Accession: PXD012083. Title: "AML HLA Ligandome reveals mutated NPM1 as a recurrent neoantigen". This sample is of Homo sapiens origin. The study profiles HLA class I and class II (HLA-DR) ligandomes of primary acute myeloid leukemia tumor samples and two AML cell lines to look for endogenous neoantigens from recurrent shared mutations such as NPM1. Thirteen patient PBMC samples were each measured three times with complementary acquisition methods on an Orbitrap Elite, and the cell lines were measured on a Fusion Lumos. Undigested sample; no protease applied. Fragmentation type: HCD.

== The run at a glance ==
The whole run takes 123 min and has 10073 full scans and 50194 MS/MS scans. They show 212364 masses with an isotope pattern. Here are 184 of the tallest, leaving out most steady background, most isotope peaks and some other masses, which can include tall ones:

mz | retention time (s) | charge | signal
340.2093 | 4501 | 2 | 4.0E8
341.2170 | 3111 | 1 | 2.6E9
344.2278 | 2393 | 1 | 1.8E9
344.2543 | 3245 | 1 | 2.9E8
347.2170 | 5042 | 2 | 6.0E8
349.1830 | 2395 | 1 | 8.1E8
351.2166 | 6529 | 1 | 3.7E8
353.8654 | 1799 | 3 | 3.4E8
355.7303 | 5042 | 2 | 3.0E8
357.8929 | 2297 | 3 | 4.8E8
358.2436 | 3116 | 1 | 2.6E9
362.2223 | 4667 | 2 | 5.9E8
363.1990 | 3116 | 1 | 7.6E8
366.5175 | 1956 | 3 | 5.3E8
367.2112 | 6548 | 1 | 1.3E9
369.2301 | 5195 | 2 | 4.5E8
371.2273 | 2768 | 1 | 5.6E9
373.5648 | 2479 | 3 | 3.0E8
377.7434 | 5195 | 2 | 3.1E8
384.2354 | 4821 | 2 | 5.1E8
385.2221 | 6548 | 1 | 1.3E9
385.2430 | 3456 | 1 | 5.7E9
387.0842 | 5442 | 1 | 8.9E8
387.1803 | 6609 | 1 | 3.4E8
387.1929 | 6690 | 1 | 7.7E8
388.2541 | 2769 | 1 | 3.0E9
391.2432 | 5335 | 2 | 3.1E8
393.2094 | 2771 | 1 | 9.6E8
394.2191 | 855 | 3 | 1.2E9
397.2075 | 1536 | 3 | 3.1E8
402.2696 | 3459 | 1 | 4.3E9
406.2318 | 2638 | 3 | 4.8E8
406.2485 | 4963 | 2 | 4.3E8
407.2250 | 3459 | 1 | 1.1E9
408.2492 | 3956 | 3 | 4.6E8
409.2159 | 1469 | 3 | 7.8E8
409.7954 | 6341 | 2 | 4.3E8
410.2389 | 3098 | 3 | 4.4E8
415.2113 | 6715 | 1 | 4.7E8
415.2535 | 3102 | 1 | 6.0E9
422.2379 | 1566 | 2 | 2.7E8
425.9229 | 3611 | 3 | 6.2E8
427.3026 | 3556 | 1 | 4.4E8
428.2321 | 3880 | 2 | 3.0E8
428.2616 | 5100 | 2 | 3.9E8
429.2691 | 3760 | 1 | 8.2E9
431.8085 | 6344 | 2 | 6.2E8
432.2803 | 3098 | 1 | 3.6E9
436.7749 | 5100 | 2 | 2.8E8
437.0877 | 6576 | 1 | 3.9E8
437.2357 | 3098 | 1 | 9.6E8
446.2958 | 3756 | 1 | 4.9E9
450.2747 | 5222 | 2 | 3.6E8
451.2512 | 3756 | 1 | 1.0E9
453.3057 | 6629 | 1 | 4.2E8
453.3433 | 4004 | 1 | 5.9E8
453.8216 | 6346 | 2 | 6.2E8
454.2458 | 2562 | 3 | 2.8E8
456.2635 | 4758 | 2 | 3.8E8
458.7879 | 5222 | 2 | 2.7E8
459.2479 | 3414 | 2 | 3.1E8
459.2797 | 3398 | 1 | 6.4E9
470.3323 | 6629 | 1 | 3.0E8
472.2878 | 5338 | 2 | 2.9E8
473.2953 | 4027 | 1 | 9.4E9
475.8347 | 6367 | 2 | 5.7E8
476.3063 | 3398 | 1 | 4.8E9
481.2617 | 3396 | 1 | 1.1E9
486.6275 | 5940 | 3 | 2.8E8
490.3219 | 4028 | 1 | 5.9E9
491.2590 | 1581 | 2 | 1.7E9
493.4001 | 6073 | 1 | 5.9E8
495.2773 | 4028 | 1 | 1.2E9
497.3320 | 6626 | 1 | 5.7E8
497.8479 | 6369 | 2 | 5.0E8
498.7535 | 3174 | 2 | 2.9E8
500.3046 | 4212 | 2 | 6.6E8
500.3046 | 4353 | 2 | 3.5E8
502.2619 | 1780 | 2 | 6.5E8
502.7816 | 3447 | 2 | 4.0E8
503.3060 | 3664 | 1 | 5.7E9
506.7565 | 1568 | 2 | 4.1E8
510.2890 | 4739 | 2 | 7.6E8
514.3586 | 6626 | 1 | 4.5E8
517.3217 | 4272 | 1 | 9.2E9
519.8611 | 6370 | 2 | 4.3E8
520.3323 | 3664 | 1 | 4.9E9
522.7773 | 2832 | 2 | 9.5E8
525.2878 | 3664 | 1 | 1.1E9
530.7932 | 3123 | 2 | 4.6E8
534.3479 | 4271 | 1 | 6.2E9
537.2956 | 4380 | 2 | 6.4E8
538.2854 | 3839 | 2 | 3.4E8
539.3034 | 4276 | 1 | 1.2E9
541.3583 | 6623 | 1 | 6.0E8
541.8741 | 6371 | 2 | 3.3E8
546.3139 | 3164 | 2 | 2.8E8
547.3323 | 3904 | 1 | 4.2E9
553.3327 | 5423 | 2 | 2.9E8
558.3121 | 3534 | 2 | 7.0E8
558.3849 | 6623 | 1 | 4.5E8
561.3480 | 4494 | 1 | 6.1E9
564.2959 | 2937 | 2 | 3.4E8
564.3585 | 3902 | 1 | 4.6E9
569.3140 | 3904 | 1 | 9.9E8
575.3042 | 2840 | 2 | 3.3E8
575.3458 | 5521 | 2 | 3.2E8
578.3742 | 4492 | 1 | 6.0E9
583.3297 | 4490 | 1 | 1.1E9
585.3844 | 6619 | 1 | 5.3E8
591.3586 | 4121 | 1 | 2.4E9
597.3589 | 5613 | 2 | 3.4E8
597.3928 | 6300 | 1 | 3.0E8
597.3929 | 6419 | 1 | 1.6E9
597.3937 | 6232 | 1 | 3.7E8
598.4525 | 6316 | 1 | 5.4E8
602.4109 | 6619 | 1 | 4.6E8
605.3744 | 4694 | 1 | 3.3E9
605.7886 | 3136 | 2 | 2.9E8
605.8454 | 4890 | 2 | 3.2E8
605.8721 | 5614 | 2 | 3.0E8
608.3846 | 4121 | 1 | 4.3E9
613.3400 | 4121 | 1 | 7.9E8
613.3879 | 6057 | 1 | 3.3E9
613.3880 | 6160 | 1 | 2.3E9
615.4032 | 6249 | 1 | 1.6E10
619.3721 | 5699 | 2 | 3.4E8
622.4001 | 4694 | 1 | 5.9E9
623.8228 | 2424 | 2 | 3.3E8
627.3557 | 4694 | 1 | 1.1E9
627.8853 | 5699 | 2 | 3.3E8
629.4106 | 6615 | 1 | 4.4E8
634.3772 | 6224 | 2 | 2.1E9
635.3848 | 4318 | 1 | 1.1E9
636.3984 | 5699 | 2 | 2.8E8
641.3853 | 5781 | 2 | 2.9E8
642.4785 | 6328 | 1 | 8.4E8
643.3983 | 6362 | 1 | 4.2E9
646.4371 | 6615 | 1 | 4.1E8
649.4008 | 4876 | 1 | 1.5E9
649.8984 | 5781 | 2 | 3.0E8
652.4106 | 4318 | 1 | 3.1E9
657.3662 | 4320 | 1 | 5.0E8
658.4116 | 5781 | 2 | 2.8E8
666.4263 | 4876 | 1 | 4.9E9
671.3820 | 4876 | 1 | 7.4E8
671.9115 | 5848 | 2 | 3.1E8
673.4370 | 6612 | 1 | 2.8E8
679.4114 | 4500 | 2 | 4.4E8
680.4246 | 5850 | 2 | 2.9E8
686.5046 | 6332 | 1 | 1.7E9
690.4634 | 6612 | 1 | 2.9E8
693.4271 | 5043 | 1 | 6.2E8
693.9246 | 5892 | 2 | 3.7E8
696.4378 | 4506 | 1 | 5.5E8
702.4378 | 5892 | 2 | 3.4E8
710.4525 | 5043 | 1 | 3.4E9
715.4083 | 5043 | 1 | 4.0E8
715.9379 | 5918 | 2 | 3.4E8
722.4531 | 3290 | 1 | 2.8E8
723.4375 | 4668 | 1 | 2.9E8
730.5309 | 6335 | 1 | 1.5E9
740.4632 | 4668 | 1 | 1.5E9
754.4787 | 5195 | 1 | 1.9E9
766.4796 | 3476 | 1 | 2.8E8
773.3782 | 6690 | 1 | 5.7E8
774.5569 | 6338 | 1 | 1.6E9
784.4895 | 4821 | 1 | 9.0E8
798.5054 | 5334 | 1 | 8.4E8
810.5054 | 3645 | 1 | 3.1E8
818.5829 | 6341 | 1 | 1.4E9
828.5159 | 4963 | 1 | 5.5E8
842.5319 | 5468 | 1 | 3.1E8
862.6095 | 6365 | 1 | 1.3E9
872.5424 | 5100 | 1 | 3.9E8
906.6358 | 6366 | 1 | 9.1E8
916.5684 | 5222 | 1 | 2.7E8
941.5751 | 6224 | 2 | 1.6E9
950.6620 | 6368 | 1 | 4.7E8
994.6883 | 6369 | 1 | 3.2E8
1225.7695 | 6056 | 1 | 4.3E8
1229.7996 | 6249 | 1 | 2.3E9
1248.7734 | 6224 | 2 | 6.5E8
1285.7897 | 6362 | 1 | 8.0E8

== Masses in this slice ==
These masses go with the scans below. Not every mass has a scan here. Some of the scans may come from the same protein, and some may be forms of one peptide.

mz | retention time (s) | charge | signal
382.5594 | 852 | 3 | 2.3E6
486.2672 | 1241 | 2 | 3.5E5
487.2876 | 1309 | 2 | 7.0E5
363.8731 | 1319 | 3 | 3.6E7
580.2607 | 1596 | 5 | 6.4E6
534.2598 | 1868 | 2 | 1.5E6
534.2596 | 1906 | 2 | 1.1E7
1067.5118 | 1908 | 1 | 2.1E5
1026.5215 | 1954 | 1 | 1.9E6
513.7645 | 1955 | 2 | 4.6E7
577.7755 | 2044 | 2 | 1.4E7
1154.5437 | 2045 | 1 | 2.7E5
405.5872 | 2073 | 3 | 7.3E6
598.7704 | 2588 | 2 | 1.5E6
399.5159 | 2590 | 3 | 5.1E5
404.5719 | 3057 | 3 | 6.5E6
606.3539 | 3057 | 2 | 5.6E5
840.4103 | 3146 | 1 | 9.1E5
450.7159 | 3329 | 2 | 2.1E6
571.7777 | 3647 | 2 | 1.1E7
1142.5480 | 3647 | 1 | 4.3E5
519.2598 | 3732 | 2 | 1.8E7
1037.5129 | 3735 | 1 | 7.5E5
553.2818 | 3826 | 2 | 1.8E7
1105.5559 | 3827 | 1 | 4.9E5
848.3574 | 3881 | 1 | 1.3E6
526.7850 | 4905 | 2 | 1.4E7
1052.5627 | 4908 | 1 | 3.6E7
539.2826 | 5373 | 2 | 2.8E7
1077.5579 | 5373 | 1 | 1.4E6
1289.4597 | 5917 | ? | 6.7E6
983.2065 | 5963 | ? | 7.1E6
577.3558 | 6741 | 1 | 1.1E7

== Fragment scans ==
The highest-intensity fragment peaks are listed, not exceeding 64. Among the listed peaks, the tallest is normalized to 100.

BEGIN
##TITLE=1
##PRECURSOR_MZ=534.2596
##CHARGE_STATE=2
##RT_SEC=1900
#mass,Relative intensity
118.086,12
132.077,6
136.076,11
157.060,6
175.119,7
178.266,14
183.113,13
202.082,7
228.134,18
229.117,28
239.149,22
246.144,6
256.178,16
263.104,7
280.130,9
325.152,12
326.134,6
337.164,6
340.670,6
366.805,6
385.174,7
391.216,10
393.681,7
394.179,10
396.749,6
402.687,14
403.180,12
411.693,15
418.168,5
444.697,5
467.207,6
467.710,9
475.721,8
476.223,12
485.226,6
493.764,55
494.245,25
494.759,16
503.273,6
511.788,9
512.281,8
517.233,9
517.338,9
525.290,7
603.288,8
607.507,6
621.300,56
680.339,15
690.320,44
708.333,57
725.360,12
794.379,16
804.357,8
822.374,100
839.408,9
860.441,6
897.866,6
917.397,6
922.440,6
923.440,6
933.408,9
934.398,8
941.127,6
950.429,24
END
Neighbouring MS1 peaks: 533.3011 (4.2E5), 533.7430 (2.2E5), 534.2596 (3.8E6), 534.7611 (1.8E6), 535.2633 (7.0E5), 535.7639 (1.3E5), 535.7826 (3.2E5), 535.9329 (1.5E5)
Marked peaks: 118.086 [y(1)]; 246.144 [y(2)]; 256.178 [b(2)]; 621.300 [b(5)]; 708.333 [b(6)]; 822.374 [b(7)]; 411.693 [b(7)^2+]; 950.429 [b(8)]; 475.721 [b(8)^2+]; 228.134 [y(2)-H2O]; 229.117 [y(2)-NH3]; 239.149 [b(2)-NH3]; 603.288 [b(5)-H2O]; 690.320 [b(6)-H2O]; 804.357 [b(7)-H2O]; 402.687 [b(7)-H2O^2+]; 403.180 [b(7)-NH3^2+]; 933.408 [b(8)-NH3]; 467.207 [b(8)-NH3^2+]; 680.339 [a(6)]; 794.379 [a(7)]; 922.440 [a(8)]; 202.082 [internal-SN]; 136.076 [immonium Y]; 923.440 [a(8) iso1]
Ranking: {"VRYDSSNQV": "98%"}
Source protein: Methyl-CpG-binding domain protein 3 (MBD3, O95983)

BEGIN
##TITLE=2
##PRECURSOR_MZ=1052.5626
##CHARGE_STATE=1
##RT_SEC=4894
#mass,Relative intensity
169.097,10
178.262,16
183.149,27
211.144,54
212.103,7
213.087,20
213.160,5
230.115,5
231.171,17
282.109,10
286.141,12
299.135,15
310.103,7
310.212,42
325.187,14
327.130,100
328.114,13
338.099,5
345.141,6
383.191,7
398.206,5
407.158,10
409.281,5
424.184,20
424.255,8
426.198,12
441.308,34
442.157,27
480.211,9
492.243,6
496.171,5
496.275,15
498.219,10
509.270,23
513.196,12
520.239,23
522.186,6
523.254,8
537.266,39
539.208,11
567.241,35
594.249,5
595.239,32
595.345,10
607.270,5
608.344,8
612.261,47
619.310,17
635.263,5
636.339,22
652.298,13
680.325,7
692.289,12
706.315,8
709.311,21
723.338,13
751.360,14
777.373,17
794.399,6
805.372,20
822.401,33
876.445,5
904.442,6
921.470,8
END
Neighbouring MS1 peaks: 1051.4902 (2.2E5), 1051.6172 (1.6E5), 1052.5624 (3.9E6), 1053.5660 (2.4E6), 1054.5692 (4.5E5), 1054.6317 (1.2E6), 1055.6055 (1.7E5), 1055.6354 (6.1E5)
Marked peaks: 231.171 [y(2)]; 441.308 [y(4)]; 286.141 [b(3)]; 383.191 [b(4)]; 498.219 [b(5)]; 612.261 [b(6)]; 709.311 [b(7)]; 822.401 [b(8)]; 921.470 [b(9)]; 213.160 [y(2)-H2O]; 480.211 [b(5)-H2O]; 594.249 [b(6)-H2O]; 595.239 [b(6)-NH3]; 692.289 [b(7)-NH3]; 805.372 [b(8)-NH3]; 904.442 [b(9)-NH3]; 794.399 [a(8)]; 310.212 [internal-PLV]; 325.187 [internal-NPL]; 327.130 [internal-PDN]; 328.114 [internal-DPD]; 424.184 [internal-PDNP]; 424.255 [internal-NPLV]; 442.157 [internal-DPDN]; 537.266 [internal-PDNPL]; 636.339 [internal-PDNPLV]
Ranking: {"VADPDNPLVL": "99%"}
Source protein: Dolichyl-diphosphooligosaccharide--protein glycosyltransferase 48 kDa subunit (DDOST, P39656)

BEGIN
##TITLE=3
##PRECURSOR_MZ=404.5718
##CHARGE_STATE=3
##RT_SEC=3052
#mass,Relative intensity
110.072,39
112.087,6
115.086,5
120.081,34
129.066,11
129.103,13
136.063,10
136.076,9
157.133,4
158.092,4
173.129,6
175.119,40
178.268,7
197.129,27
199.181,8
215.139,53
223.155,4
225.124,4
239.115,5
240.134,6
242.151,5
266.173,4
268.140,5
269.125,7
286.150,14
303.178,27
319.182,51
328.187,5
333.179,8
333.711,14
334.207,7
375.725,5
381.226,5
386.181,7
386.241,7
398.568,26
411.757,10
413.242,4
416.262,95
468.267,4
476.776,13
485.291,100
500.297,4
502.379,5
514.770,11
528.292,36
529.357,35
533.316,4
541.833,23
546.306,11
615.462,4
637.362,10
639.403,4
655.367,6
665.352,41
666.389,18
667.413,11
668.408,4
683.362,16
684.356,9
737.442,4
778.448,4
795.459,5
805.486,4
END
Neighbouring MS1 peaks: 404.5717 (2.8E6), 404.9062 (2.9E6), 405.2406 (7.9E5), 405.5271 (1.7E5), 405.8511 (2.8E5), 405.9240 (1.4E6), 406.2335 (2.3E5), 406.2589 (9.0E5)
Marked peaks: 175.119 [y(1)]; 303.178 [y(2)]; 416.262 [y(3)]; 411.757 [y(6)^2+]; 485.291 [y(7)^2+]; 541.833 [y(8)^2+]; 546.306 [b(4)]; 683.362 [b(5)]; 158.092 [y(1)-NH3]; 286.150 [y(2)-NH3]; 805.486 [y(6)-NH3]; 476.776 [y(7)-NH3^2+]; 533.316 [y(8)-NH3^2+]; 225.124 [b(2)-H2O]; 528.292 [b(4)-H2O]; 665.352 [b(5)-H2O]; 333.179 [b(5)-H2O^2+]; 215.139 [a(2)]; 655.367 [a(5)]; 398.568 [parent-H2O^3+]; 242.151 [internal-LQ]; 110.072 [immonium H]; 112.087 [immonium R-NH3]; 120.081 [immonium F]
Ranking: {"EIFRHILQR": "99%"}
Source protein: Transient receptor potential cation channel subfamily V member 2 (TRPV2, Q9Y5S1)

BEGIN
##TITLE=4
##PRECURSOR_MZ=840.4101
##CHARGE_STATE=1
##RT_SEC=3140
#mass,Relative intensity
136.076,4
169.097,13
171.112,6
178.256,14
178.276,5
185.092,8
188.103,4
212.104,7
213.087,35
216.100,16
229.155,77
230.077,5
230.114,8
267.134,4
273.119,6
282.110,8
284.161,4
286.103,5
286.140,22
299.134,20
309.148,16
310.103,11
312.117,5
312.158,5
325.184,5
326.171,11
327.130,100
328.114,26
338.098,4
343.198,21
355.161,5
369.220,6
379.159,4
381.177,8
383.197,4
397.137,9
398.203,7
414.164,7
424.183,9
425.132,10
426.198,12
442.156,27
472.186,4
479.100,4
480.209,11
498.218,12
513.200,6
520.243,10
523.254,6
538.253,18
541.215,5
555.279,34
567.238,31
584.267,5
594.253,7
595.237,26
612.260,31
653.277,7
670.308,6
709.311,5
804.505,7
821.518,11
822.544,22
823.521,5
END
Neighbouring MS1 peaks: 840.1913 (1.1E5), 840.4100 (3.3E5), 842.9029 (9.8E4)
Relative to scan 2, this peptide measures about 212.15 Da lighter. The peaks in common include that scan's b(3), b(4), b(5), b(6) and b(7). Shifted by that mass: scan 2's y(4) to 229.155 (y(2) here).
Marked peaks: 229.155 [y(2)]; 343.198 [y(3)]; 555.279 [y(5)]; 670.308 [y(6)]; 171.112 [b(2)]; 286.140 [b(3)]; 383.197 [b(4)]; 498.218 [b(5)]; 612.260 [b(6)]; 709.311 [b(7)]; 325.184 [y(3)-H2O]; 538.253 [y(5)-NH3]; 653.277 [y(6)-NH3]; 480.209 [b(5)-H2O]; 594.253 [b(6)-H2O]; 595.237 [b(6)-NH3]; 584.267 [a(6)]; 327.130 [internal-PDN]; 328.114 [internal-DPD]; 424.183 [internal-PDNP]; 442.156 [internal-DPDN]
Ranking: {"VADPDNPL": "99%"}
Source protein: Dolichyl-diphosphooligosaccharide--protein glycosyltransferase 48 kDa subunit (DDOST, P39656)

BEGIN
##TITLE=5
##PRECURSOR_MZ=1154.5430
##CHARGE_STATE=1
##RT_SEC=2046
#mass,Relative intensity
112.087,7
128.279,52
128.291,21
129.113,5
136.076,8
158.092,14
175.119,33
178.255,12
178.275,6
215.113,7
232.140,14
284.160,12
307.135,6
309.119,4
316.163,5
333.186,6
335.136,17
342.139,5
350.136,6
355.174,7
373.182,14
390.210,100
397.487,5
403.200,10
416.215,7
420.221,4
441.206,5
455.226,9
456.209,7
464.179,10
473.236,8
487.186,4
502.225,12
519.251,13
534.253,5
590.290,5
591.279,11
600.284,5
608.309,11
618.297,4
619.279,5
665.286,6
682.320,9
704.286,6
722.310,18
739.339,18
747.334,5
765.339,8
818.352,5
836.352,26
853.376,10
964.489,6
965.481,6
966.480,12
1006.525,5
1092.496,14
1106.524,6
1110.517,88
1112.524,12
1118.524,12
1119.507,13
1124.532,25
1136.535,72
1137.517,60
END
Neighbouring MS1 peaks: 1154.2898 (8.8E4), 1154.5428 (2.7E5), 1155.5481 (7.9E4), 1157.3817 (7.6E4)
Marked peaks: 175.119 [y(1)]; 232.140 [y(2)]; 333.186 [y(3)]; 390.210 [y(4)]; 519.251 [y(5)]; 682.320 [y(6)]; 739.339 [y(7)]; 853.376 [y(8)]; 966.480 [y(9)]; 416.215 [b(4)]; 473.236 [b(5)]; 765.339 [b(7)]; 502.225 [y(5)-NH3]; 665.286 [y(6)-NH3]; 722.310 [y(7)-NH3]; 836.352 [y(8)-NH3]; 455.226 [b(5)-H2O]; 456.209 [b(5)-NH3]; 618.297 [b(6)-H2O]; 619.279 [b(6)-NH3]; 747.334 [b(7)-H2O]; 1136.535 [parent-H2O]; 1137.517 [parent-NH3]; 335.136 [internal-NGY]; 350.136 [internal-GYE]; 464.179 [internal-NGYE]; 112.087 [immonium R-NH3]; 129.113 [immonium R]; 136.076 [immonium Y]
Ranking: {"STINGYEGTGR": "99%"}
Source protein: RNA cytidine acetyltransferase (NAT10, Q9H0A0)

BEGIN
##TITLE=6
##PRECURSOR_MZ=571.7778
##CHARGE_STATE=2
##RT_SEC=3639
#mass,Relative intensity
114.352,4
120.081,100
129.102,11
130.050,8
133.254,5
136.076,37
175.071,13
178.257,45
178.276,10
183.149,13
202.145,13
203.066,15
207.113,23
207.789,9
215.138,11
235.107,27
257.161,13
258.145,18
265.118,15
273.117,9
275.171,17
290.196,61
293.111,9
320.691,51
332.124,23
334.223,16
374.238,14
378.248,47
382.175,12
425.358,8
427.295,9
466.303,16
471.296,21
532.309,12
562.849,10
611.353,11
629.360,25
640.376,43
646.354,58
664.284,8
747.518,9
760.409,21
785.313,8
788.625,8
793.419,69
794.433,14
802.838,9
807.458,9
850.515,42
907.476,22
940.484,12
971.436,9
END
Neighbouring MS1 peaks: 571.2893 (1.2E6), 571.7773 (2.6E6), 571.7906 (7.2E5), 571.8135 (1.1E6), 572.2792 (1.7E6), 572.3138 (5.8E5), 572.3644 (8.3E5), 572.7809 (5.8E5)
Marked peaks: 275.171 [y(2)]; 374.238 [y(3)]; 532.309 [y(5)]; 646.354 [y(6)]; 793.419 [y(7)]; 940.484 [y(8)]; 203.066 [b(2)]; 129.102 [y(1)-H2O]; 257.161 [y(2)-H2O]; 258.145 [y(2)-NH3]; 332.124 [b(3)-H2O]; 175.071 [a(2)]; 273.117 [internal-NSA]; 382.175 [internal-SFF]; 120.081 [immonium F]
Ranking: {"DSFFNSAVQK": "99%"}
Source protein: Dolichyl-diphosphooligosaccharide--protein glycosyltransferase 48 kDa subunit (DDOST, P39656)

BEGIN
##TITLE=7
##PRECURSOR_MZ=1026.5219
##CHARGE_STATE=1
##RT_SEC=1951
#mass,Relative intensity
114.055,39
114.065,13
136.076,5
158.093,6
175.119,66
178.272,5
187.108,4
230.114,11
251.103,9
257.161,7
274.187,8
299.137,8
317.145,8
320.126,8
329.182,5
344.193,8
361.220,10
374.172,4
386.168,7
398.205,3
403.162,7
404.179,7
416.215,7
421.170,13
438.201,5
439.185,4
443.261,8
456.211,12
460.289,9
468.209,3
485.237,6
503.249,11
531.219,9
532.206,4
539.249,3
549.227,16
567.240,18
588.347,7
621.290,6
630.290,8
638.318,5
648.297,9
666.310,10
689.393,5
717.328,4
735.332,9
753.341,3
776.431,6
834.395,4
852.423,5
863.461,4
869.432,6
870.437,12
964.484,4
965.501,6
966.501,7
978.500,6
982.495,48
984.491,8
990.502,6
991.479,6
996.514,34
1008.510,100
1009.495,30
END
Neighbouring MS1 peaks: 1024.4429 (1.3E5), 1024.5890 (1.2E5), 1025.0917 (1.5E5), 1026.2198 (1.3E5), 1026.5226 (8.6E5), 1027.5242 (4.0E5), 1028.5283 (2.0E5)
Marked peaks: 175.119 [y(1)]; 274.187 [y(2)]; 361.220 [y(3)]; 460.289 [y(4)]; 588.347 [y(5)]; 689.393 [y(6)]; 776.431 [y(7)]; 863.461 [y(8)]; 251.103 [b(2)]; 439.185 [b(4)]; 567.240 [b(5)]; 666.310 [b(6)]; 753.341 [b(7)]; 443.261 [y(4)-NH3]; 421.170 [b(4)-H2O]; 549.227 [b(5)-H2O]; 648.297 [b(6)-H2O]; 735.332 [b(7)-H2O]; 834.395 [b(8)-H2O]; 539.249 [a(5)]; 638.318 [a(6)]; 1008.510 [parent-H2O]; 1009.495 [parent-NH3]; 187.108 [internal-VS]; 230.114 [internal-TQ]; 299.137 [internal-STQ-H2O]; 317.145 [internal-STQ]; 329.182 [internal-TQV]; 404.179 [internal-SSTQ]; 416.215 [internal-STQV]; 136.076 [immonium Y]
Ranking: {"YSSTQVSVR": "99%"}
Source protein: Dolichyl-diphosphooligosaccharide--protein glycosyltransferase 48 kDa subunit (DDOST, P39656)

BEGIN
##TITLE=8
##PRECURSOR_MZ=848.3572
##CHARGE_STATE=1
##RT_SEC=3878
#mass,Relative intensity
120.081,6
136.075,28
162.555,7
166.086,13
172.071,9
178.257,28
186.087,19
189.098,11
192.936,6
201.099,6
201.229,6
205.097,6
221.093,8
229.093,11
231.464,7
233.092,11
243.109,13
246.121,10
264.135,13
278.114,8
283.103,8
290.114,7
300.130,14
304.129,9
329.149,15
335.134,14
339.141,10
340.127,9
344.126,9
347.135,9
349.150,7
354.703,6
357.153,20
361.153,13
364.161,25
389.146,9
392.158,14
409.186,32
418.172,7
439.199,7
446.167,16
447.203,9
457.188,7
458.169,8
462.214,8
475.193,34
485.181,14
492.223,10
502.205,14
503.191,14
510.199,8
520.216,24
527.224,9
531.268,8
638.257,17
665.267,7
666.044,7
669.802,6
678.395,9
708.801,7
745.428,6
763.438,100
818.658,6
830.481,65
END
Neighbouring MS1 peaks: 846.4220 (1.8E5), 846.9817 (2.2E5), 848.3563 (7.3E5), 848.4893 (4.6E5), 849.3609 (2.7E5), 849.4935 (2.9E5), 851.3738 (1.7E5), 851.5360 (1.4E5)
Marked peaks: 166.086 [y(1)]; 329.149 [y(2)]; 221.093 [b(2)]; 278.114 [b(3)]; 335.134 [b(4)]; 392.158 [b(5)]; 520.216 [b(6)]; 439.199 [y(3)-H2O]; 502.205 [b(6)-H2O]; 503.191 [b(6)-NH3]; 665.267 [b(7)-H2O]; 364.161 [a(5)]; 492.223 [a(6)]; 120.081 [immonium F]; 136.075 [immonium Y]
Ranking: {"YGGGGQYF": "99%"}
Source protein: Heterogeneous nuclear ribonucleoprotein A1 (HNRNPA1, P09651) (or a close relative)

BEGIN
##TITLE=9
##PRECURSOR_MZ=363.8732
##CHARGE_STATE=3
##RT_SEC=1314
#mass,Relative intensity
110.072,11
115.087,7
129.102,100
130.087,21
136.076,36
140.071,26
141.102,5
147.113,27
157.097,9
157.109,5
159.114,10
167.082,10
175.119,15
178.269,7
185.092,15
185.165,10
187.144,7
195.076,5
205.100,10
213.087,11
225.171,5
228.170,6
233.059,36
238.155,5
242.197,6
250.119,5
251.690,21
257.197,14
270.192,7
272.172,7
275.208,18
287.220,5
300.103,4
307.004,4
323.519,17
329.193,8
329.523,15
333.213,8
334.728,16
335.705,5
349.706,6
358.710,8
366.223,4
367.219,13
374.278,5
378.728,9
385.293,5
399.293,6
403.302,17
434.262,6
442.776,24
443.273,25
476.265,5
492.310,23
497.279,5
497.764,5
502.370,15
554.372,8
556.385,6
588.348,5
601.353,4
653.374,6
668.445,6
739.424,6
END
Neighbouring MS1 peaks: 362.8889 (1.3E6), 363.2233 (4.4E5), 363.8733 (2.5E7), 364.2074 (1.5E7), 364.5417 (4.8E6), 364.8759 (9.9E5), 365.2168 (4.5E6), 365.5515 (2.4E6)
Marked peaks: no ion series assigned
Ranking: no peptide assigned

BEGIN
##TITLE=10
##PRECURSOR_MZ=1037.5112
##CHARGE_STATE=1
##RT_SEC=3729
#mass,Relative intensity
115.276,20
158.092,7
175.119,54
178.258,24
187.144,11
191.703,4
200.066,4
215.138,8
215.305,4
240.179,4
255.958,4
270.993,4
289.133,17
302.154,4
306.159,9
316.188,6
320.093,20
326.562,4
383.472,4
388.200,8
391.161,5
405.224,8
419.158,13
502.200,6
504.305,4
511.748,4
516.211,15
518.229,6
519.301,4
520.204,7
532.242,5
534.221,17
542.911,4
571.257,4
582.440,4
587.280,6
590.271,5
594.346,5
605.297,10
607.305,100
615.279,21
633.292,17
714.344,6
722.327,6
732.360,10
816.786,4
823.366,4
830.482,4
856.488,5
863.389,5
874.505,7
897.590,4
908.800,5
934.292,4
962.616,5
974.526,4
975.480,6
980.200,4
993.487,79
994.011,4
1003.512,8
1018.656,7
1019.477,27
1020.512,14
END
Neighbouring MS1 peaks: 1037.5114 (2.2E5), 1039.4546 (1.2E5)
Marked peaks: 175.119 [y(1)]; 306.159 [y(2)]; 405.224 [y(3)]; 504.305 [y(4)]; 607.305 [y(5)]; 722.327 [y(6)]; 823.366 [y(7)]; 215.138 [b(2)]; 316.188 [b(3)]; 534.221 [b(5)]; 633.292 [b(6)]; 732.360 [b(7)]; 863.389 [b(8)]; 590.271 [y(5)-NH3]; 516.211 [b(5)-H2O]; 615.279 [b(6)-H2O]; 714.344 [b(7)-H2O]; 187.144 [a(2)]; 605.297 [a(6)]; 302.154 [internal-CVV]; 320.093 [internal-TDC]; 419.158 [internal-TDCV]
Ranking: {"TLTDCVVMR": "99%"}
Source protein: Heterogeneous nuclear ribonucleoprotein A1 (HNRNPA1, P09651) (or a close relative)

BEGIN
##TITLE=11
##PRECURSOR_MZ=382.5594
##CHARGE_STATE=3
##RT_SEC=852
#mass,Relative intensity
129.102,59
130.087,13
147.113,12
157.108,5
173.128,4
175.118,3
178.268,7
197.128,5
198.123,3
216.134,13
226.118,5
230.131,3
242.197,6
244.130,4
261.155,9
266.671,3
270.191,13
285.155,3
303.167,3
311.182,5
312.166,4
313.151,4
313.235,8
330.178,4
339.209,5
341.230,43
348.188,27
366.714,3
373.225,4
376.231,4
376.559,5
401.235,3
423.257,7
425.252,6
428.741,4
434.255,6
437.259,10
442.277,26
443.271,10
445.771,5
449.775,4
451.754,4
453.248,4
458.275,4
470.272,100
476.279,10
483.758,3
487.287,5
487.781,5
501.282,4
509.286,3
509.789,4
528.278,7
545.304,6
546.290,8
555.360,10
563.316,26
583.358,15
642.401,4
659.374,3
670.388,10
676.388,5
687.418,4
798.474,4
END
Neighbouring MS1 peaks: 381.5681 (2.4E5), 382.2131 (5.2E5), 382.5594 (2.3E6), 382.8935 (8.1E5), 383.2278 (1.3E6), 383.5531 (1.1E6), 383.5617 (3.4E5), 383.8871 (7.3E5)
Marked peaks: 147.113 [y(1)]; 261.155 [y(2)]; 348.188 [y(3)]; 476.279 [y(4)]; 563.316 [y(5)]; 270.191 [b(2)]; 341.230 [b(3)]; 470.272 [b(4)]; 583.358 [b(5)]; 670.388 [b(6)]; 798.474 [b(7)]; 129.102 [y(1)-H2O]; 130.087 [y(1)-NH3]; 244.130 [y(2)-NH3]; 330.178 [y(3)-H2O]; 458.275 [y(4)-H2O]; 230.131 [y(4)-NH3^2+]; 545.304 [y(5)-H2O]; 546.290 [y(5)-NH3]; 659.374 [y(6)-NH3]; 453.248 [b(4)-NH3]; 434.255 [b(8)-H2O^2+]; 242.197 [a(2)]; 313.235 [a(3)]; 442.277 [a(4)]; 555.360 [a(5)]; 376.559 [parent-H2O^3+]; 198.123 [internal-SK-H2O]; 216.134 [internal-SK]; 285.155 [internal-SKS-H2O]; 303.167 [internal-SKS]
Ranking: {"RLAELSKSNK": "99%"}
Source protein: Mitochondrial import inner membrane translocase subunit TIM50 (TIMM50, Q3ZCQ8)

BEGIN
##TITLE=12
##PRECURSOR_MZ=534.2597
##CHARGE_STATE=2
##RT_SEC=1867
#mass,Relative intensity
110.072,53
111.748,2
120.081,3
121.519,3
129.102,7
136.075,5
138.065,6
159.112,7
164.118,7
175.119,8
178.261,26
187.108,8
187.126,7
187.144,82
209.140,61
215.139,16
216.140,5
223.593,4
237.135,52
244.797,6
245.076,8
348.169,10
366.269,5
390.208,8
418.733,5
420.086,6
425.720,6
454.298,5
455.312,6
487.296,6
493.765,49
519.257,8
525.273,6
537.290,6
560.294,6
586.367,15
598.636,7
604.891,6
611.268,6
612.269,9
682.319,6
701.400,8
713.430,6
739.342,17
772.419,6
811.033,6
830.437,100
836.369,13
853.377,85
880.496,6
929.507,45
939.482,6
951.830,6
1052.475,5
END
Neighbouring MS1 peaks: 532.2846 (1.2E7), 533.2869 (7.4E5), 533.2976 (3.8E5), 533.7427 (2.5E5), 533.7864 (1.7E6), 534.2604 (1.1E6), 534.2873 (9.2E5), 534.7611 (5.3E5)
Relative to scan 5, the neutral mass is about 87.03 Da lighter. Shared peaks include scan 5's y(1), y(4), y(5), y(6), y(7) and y(8).
Marked peaks: 175.119 [y(1)]; 390.208 [y(4)]; 519.257 [y(5)]; 682.319 [y(6)]; 739.342 [y(7)]; 853.377 [y(8)]; 215.139 [b(2)]; 836.369 [b(8)]; 187.144 [a(2)]; 136.075 [immonium Y]; 216.140 [b(2) iso1]
Ranking: {"TINGYEGTGR": "99%"}
Source protein: RNA cytidine acetyltransferase (NAT10, Q9H0A0)

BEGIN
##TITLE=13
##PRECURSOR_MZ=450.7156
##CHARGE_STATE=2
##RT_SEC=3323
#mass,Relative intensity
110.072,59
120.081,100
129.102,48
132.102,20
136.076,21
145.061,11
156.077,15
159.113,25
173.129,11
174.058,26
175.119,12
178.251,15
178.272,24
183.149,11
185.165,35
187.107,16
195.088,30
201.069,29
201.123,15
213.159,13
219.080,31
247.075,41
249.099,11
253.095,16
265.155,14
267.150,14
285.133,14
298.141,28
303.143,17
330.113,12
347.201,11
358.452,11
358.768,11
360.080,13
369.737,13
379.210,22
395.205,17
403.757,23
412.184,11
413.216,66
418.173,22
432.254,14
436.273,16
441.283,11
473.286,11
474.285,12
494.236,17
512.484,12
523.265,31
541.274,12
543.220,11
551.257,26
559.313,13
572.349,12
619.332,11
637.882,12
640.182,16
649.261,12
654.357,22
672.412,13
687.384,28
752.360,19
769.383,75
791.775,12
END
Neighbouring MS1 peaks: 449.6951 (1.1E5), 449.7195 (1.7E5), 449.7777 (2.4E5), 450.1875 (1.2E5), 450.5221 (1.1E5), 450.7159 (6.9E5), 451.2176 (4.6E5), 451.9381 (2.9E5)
Marked peaks: 132.102 [y(1)]; 413.216 [y(4)]; 541.274 [y(5)]; 654.357 [y(6)]; 769.383 [y(7)]; 247.075 [b(2)]; 201.123 [y(2)-H2O]; 395.205 [y(4)-H2O]; 523.265 [y(5)-H2O]; 752.360 [y(7)-NH3]; 219.080 [a(2)]; 379.210 [internal-LQH]; 494.236 [internal-DLQH]; 110.072 [immonium H]
Ranking: {"MDLQHGSL": "99%"}
Source protein: L-lactate dehydrogenase A chain (LDHA, P00338) (or a close relative)

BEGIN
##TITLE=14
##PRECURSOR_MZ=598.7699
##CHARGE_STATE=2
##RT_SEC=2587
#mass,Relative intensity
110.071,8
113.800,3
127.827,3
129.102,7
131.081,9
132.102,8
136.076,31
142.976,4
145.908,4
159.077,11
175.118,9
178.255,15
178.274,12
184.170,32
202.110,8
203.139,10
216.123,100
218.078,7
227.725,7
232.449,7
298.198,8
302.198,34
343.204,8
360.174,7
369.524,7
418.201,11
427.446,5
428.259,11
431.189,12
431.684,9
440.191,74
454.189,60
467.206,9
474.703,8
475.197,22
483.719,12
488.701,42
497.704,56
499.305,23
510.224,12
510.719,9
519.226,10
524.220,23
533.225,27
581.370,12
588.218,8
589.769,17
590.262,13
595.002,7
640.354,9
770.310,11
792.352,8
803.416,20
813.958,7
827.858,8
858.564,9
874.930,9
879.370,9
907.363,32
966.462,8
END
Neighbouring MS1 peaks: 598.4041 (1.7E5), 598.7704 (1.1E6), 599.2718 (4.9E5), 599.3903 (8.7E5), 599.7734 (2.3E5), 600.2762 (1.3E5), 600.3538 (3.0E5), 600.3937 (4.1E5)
Marked peaks: 132.102 [y(1)]; 203.139 [y(2)]; 640.354 [y(6)]; 803.416 [y(7)]; 770.310 [b(6)]; 907.363 [b(7)]; 454.189 [b(7)^2+]; 497.704 [b(8)^2+]; 533.225 [b(9)^2+]; 488.701 [b(8)-H2O^2+]; 524.220 [b(9)-H2O^2+]; 879.370 [a(7)]; 589.769 [parent-H2O^2+]; 590.262 [parent-NH3^2+]; 110.071 [immonium H]; 136.076 [immonium Y]
Ranking: {"DDYYRGHSAL": "99%"}
Source protein: Transient receptor potential cation channel subfamily V member 2 (TRPV2, Q9Y5S1)

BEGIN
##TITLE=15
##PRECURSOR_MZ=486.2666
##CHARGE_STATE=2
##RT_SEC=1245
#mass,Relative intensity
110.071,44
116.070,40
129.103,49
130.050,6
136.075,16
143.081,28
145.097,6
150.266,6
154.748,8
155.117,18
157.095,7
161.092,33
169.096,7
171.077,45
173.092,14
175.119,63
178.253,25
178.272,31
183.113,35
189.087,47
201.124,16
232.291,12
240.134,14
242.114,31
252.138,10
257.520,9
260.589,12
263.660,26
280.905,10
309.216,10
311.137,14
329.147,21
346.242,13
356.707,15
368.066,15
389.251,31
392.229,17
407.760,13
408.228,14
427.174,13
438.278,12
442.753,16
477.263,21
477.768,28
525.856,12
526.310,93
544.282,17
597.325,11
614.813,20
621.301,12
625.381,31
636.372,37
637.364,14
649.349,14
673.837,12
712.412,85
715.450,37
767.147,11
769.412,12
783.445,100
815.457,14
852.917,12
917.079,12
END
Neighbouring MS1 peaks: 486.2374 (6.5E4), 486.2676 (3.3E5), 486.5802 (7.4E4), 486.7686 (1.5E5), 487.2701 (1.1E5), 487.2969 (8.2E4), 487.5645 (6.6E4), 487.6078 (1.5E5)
Marked peaks: 175.119 [y(1)]; 389.251 [y(3)]; 526.310 [y(4)]; 263.660 [y(4)^2+]; 625.381 [y(5)]; 712.412 [y(6)]; 356.707 [y(6)^2+]; 783.445 [y(7)]; 392.229 [y(7)^2+]; 442.753 [y(8)^2+]; 189.087 [b(2)]; 171.077 [b(2)-H2O]; 242.114 [b(3)-H2O]; 329.147 [b(4)-H2O]; 161.092 [a(2)]; 477.263 [parent-H2O^2+]; 145.097 [internal-TA-CO]; 173.092 [internal-TA]; 110.071 [immonium H]
Ranking: {"STASVHTLR": "99%"}
Source protein: Carbohydrate-responsive element-binding protein (MLXIPL, Q9NP71)

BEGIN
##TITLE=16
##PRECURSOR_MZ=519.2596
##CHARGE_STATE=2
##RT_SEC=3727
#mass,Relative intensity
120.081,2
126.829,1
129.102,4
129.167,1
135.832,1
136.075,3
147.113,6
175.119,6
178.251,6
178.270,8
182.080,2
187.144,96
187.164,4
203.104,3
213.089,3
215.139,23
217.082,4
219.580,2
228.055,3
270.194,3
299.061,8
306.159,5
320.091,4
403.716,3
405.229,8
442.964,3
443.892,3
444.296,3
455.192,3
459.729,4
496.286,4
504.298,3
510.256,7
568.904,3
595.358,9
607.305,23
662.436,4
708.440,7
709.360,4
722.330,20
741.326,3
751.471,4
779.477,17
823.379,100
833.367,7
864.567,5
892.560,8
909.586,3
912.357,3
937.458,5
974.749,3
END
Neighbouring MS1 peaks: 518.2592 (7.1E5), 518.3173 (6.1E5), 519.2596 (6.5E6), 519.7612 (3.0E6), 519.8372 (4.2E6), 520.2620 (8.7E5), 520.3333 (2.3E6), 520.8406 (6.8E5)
Same neutral mass as scan 10, in a different charge state and at about the same time. Shared peaks include that scan's b(2), y(1), y(2), y(3), y(4), y(5), y(6) and y(7).
Marked peaks: 175.119 [y(1)]; 306.159 [y(2)]; 405.229 [y(3)]; 504.298 [y(4)]; 607.305 [y(5)]; 722.330 [y(6)]; 823.379 [y(7)]; 215.139 [b(2)]; 459.729 [y(8)-H2O^2+]; 187.144 [a(2)]; 510.256 [parent-H2O^2+]; 217.082 [internal-TD]; 320.091 [internal-TDC]
Ranking: {"TLTDCVVMR": "99%"}
Source protein: Heterogeneous nuclear ribonucleoprotein A1 (HNRNPA1, P09651) (or a close relative)

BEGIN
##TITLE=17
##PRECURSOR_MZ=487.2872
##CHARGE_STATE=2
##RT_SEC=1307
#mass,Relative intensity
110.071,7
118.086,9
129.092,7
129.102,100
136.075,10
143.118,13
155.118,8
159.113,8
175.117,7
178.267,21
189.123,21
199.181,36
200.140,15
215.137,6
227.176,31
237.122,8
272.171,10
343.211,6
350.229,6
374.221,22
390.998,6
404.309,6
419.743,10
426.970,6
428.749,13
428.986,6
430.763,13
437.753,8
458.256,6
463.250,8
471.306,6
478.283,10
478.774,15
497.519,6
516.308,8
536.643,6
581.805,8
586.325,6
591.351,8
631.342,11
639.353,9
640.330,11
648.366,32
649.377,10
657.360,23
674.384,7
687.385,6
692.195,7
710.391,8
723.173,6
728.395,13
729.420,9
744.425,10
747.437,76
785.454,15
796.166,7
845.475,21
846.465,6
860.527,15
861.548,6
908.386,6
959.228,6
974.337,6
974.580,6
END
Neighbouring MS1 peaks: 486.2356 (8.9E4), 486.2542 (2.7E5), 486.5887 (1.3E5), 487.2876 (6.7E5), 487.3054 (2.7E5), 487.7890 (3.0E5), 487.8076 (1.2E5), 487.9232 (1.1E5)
Marked peaks: 118.086 [y(1)]; 189.123 [y(2)]; 516.308 [y(5)]; 631.342 [y(6)]; 744.425 [y(7)]; 845.475 [y(8)]; 458.256 [b(4)]; 586.325 [b(5)]; 657.360 [b(6)]; 785.454 [b(7)]; 428.749 [b(8)^2+]; 639.353 [b(6)-H2O]; 640.330 [b(6)-NH3]; 419.743 [b(8)-H2O^2+]; 478.283 [parent-H2O^2+]; 478.774 [parent-NH3^2+]
Ranking: {"KTLDQAKAV": "99%"}
Source protein: RNA cytidine acetyltransferase (NAT10, Q9H0A0)

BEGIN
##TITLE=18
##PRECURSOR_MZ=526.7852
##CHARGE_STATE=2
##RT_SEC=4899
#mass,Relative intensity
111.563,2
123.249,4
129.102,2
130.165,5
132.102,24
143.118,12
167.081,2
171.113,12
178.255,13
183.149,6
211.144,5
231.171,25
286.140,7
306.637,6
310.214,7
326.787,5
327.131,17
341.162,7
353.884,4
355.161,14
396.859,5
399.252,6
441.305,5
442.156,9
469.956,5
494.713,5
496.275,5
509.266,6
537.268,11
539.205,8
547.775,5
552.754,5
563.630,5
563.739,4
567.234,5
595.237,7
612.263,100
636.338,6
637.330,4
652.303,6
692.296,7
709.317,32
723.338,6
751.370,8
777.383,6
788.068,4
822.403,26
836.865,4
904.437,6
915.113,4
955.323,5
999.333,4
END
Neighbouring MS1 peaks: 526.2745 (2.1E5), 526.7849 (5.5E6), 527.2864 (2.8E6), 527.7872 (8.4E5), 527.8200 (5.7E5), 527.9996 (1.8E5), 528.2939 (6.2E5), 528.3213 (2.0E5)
The same neutral mass as scan 2, at another charge and at about the same time. Recurring here: scan 2's b(3), b(6), b(7), b(8), y(2) and y(4).
Marked peaks: 132.102 [y(1)]; 231.171 [y(2)]; 441.305 [y(4)]; 171.113 [b(2)]; 286.140 [b(3)]; 612.263 [b(6)]; 709.317 [b(7)]; 822.403 [b(8)]; 595.237 [b(6)-NH3]; 692.296 [b(7)-NH3]; 904.437 [b(9)-NH3]; 143.118 [a(2)]; 183.149 [internal-PL-CO]; 211.144 [internal-PL]; 310.214 [internal-PLV]; 327.131 [internal-PDN]; 442.156 [internal-DPDN]; 537.268 [internal-PDNPL]; 636.338 [internal-PDNPLV]
Ranking: {"VADPDNPLVL": "99%"}
Source protein: Dolichyl-diphosphooligosaccharide--protein glycosyltransferase 48 kDa subunit (DDOST, P39656)

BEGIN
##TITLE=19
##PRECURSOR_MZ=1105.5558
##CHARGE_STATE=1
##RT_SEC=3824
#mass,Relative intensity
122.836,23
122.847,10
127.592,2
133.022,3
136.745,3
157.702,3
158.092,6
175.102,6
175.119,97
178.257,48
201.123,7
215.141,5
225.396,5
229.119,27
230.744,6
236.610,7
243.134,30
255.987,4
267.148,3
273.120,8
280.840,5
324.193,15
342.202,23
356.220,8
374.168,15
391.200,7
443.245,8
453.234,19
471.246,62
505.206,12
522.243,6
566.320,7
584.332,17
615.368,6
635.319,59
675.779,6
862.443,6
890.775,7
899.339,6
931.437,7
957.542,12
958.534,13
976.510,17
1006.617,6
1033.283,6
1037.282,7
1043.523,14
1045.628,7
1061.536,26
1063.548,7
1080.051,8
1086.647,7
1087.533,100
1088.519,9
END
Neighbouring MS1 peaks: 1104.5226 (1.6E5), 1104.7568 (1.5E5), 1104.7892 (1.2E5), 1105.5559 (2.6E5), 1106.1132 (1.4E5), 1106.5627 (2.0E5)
Marked peaks: 175.119 [y(1)]; 391.200 [y(3)]; 522.243 [y(4)]; 635.319 [y(5)]; 976.510 [y(8)]; 229.119 [b(2)]; 342.202 [b(3)]; 471.246 [b(4)]; 584.332 [b(5)]; 931.437 [b(8)]; 505.206 [y(4)-NH3]; 453.234 [b(4)-H2O]; 566.320 [b(5)-H2O]; 201.123 [a(2)]; 1087.533 [parent-H2O]; 1088.519 [parent-NH3]; 215.141 [internal-IE-CO]; 243.134 [internal-IE]; 356.220 [internal-IEI]
Ranking: {"EVIEIMTDR": "99%"}
Source protein: Heterogeneous nuclear ribonucleoprotein A1 (HNRNPA1, P09651) (or a close relative)

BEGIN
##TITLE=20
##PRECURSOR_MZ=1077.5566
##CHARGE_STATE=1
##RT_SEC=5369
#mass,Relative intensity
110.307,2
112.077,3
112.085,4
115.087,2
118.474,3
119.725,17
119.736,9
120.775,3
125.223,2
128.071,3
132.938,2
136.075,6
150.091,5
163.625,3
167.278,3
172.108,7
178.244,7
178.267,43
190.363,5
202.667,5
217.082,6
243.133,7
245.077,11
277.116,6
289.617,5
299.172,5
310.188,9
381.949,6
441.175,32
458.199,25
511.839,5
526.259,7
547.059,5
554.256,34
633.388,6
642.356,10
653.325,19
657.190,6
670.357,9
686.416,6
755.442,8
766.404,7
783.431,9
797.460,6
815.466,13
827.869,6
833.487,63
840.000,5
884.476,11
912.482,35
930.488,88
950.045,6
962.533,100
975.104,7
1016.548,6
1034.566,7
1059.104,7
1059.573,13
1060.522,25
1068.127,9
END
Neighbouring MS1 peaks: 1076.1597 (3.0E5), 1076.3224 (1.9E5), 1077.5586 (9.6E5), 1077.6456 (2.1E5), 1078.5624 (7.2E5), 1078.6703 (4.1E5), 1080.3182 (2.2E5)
Marked peaks: 833.487 [y(7)]; 962.533 [y(8)]; 245.077 [b(2)]; 458.199 [b(4)]; 670.357 [b(6)]; 783.431 [b(7)]; 912.482 [b(8)]; 277.116 [y(2)-H2O]; 441.175 [b(4)-NH3]; 554.256 [b(5)-NH3]; 653.325 [b(6)-NH3]; 766.404 [b(7)-NH3]; 217.082 [a(2)]; 642.356 [a(6)]; 755.442 [a(7)]; 1060.522 [parent-NH3]; 243.133 [internal-LE]
Ranking: {"DEGRLVLEF": "95%"}
Source protein: Sterol O-acyltransferase 1 (SOAT1, P35610)

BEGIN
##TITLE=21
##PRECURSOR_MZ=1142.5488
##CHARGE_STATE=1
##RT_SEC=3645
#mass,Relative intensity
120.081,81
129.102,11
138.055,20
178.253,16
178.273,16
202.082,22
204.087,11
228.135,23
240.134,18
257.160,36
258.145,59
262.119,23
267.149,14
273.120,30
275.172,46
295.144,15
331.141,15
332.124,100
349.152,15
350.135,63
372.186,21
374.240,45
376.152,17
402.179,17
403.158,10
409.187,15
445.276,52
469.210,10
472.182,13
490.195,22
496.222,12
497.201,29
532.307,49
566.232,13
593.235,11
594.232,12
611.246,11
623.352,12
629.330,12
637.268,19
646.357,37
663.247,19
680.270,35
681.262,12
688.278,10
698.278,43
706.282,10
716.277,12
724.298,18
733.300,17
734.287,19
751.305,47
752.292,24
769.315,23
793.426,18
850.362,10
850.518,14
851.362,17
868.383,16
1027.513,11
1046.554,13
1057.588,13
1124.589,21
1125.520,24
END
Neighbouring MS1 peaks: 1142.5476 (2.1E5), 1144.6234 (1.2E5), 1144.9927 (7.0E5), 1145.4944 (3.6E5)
The same neutral mass as scan 6, in a different charge state and at about the same time. The peaks in common include that scan's y(2), y(3), y(5), y(6) and y(7).
Marked peaks: 275.172 [y(2)]; 374.240 [y(3)]; 445.276 [y(4)]; 532.307 [y(5)]; 646.357 [y(6)]; 793.426 [y(7)]; 1027.513 [y(9)]; 350.135 [b(3)]; 497.201 [b(4)]; 611.246 [b(5)]; 698.278 [b(6)]; 769.315 [b(7)]; 868.383 [b(8)]; 129.102 [y(1)-H2O]; 257.160 [y(2)-H2O]; 629.330 [y(6)-NH3]; 593.235 [b(5)-H2O]; 680.270 [b(6)-H2O]; 751.305 [b(7)-H2O]; 752.292 [b(7)-NH3]; 850.362 [b(8)-H2O]; 851.362 [b(8)-NH3]; 469.210 [a(4)]; 1125.520 [parent-NH3]; 202.082 [internal-NS]; 228.135 [internal-VQ]; 240.134 [internal-SAV-H2O]; 258.145 [internal-SAV]; 262.119 [internal-FN]; 267.149 [internal-FF-CO]; 273.120 [internal-NSA]; 295.144 [internal-FF]; 331.141 [internal-FNS-H2O]; 349.152 [internal-FNS]; 372.186 [internal-NSAV]; 409.187 [internal-FFN]; 496.222 [internal-SFFN]; 120.081 [immonium F]
Ranking: {"DSFFNSAVQK": "99%"}
Source protein: Dolichyl-diphosphooligosaccharide--protein glycosyltransferase 48 kDa subunit (DDOST, P39656)

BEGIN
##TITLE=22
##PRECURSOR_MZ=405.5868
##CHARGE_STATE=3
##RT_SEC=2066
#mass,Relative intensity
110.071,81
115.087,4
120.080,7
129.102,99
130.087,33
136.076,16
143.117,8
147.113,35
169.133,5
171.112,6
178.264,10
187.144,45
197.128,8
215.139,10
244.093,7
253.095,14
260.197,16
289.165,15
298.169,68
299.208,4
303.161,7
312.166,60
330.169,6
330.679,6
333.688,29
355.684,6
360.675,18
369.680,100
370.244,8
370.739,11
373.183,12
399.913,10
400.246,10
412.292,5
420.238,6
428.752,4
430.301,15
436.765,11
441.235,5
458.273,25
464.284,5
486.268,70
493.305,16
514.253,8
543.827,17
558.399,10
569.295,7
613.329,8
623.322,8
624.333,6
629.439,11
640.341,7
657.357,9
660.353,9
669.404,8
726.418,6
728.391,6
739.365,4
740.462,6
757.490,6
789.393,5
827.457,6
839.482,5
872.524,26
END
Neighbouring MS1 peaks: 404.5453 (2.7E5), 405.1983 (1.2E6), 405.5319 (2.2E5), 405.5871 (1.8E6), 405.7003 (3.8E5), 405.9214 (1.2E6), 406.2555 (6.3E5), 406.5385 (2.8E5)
Relative to scan 17, this peptide measures about 241.18 Da heavier. Recurring here: scan 17's b(6) and b(8)^2+. Moved by the same mass: that scan's y(2) to 430.301 (y(4) here), y(5) to 757.490 (y(7) here), y(6) to 872.524 (y(8) here).
Marked peaks: 147.113 [y(1)]; 260.197 [y(2)]; 430.301 [y(4)]; 558.399 [y(5)]; 629.439 [y(6)]; 757.490 [y(7)]; 872.524 [y(8)]; 436.765 [y(8)^2+]; 493.305 [y(9)^2+]; 543.827 [y(10)^2+]; 657.357 [b(6)]; 428.752 [b(8)^2+]; 129.102 [y(1)-H2O]; 130.087 [y(1)-NH3]; 412.292 [y(4)-H2O]; 740.462 [y(7)-NH3]; 370.739 [y(7)-NH3^2+]; 441.235 [b(4)-NH3]; 569.295 [b(5)-NH3]; 640.341 [b(6)-NH3]; 420.238 [b(8)-NH3^2+]; 399.913 [parent-NH3^3+]; 299.208 [internal-KAV]; 330.169 [internal-TLD]; 370.244 [internal-AKAV]; 400.246 [parent-NH3^3+ iso1]
Ranking: {"KTLDQAKAVLK": "99%"}
Source protein: RNA cytidine acetyltransferase (NAT10, Q9H0A0)

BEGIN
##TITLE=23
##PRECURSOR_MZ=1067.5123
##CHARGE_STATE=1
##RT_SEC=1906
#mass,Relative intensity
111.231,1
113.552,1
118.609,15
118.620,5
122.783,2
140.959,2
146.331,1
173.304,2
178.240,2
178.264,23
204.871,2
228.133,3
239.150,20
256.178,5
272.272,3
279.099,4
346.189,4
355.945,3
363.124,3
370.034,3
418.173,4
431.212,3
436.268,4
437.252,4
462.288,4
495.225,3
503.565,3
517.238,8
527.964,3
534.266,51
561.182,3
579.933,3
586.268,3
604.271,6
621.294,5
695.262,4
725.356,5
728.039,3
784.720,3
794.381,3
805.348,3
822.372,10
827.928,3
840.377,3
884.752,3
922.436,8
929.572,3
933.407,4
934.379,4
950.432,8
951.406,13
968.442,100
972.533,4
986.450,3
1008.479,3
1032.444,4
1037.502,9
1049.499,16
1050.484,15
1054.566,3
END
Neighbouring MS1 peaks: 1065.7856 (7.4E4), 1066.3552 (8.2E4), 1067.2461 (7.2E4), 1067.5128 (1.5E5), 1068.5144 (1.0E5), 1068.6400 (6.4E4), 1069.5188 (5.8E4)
Same neutral mass as scan 1, in a different charge state and at about the same time. Recurring here: scan 1's b(2), b(5), b(7) and b(8).
Marked peaks: 968.442 [y(8)]; 256.178 [b(2)]; 534.266 [b(4)]; 621.294 [b(5)]; 822.372 [b(7)]; 950.432 [b(8)]; 228.133 [y(2)-H2O]; 517.238 [b(4)-NH3]; 604.271 [b(5)-NH3]; 805.348 [b(7)-NH3]; 933.407 [b(8)-NH3]; 794.381 [a(7)]; 922.436 [a(8)]; 1049.499 [parent-H2O]; 1050.484 [parent-NH3]; 279.099 [internal-YD]
Ranking: {"VRYDSSNQV": "99%"}
Source protein: Methyl-CpG-binding domain protein 3 (MBD3, O95983)

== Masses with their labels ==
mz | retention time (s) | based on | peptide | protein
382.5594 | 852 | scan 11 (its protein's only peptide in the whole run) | RLAELSKSNK | TIMM50 (rests on one peptide)
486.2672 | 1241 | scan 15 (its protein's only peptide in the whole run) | STASVHTLR | MLXIPL (rests on one peptide)
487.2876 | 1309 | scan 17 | KTLDQAKAV | NAT10
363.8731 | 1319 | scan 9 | unassigned | -
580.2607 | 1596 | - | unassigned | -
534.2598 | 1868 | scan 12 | TINGYEGTGR | NAT10
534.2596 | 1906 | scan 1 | VRYDSSNQV | MBD3
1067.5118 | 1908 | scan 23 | VRYDSSNQV | MBD3
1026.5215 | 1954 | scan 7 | YSSTQVSVR | DDOST
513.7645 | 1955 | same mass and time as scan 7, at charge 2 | YSSTQVSVR | DDOST
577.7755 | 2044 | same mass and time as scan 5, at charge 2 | STINGYEGTGR | NAT10
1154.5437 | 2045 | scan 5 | STINGYEGTGR | NAT10
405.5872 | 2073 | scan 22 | KTLDQAKAVLK | NAT10
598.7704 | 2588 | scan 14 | DDYYRGHSAL | TRPV2
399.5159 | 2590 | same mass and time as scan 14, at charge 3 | DDYYRGHSAL | TRPV2
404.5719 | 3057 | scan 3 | EIFRHILQR | TRPV2
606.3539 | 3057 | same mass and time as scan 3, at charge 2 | EIFRHILQR | TRPV2
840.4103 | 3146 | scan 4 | VADPDNPL | DDOST
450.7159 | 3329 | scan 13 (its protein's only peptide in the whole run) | MDLQHGSL | LDHA (or a close relative) (rests on one peptide)
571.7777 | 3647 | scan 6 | DSFFNSAVQK | DDOST
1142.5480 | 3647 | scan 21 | DSFFNSAVQK | DDOST
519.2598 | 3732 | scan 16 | TLTDCVVMR | HNRNPA1 (or a close relative)
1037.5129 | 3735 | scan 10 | TLTDCVVMR | HNRNPA1 (or a close relative)
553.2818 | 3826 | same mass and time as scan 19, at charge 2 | EVIEIMTDR | HNRNPA1 (or a close relative)
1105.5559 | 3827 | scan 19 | EVIEIMTDR | HNRNPA1 (or a close relative)
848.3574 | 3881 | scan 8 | YGGGGQYF | HNRNPA1 (or a close relative)
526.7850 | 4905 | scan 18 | VADPDNPLVL | DDOST
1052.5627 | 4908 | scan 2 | VADPDNPLVL | DDOST
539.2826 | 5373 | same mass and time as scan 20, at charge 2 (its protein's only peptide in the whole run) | DEGRLVLEF | SOAT1 (rests on one peptide)
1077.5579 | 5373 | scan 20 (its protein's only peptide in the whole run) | DEGRLVLEF | SOAT1 (rests on one peptide)
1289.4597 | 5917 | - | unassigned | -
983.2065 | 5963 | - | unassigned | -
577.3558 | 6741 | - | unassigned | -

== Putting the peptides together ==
- Scans 2, 4, 6, 7, 18 and 21: 4 peptides of Dolichyl-diphosphooligosaccharide--protein glycosyltransferase 48 kDa subunit (DDOST, P39656). These scans cover residues 203-212, 266-275 and 403-411 of its 456 residues.
- Scans 3 and 14: 2 peptides of Transient receptor potential cation channel subfamily V member 2 (TRPV2, Q9Y5S1). These scans cover residues 158-167 and 308-316 of its 764 residues.
- Scans 5, 12, 17 and 22: 4 peptides of RNA cytidine acetyltransferase (NAT10, Q9H0A0). These scans cover residues 256-266 and 411-421 of its 1025 residues.
- Scans 8, 10, 16 and 19: 3 peptides of Heterogeneous nuclear ribonucleoprotein A1 (HNRNPA1, P09651). These scans cover residues 39-47, 132-140 and 341-348 of its 372 residues. Each could also come from a close relative.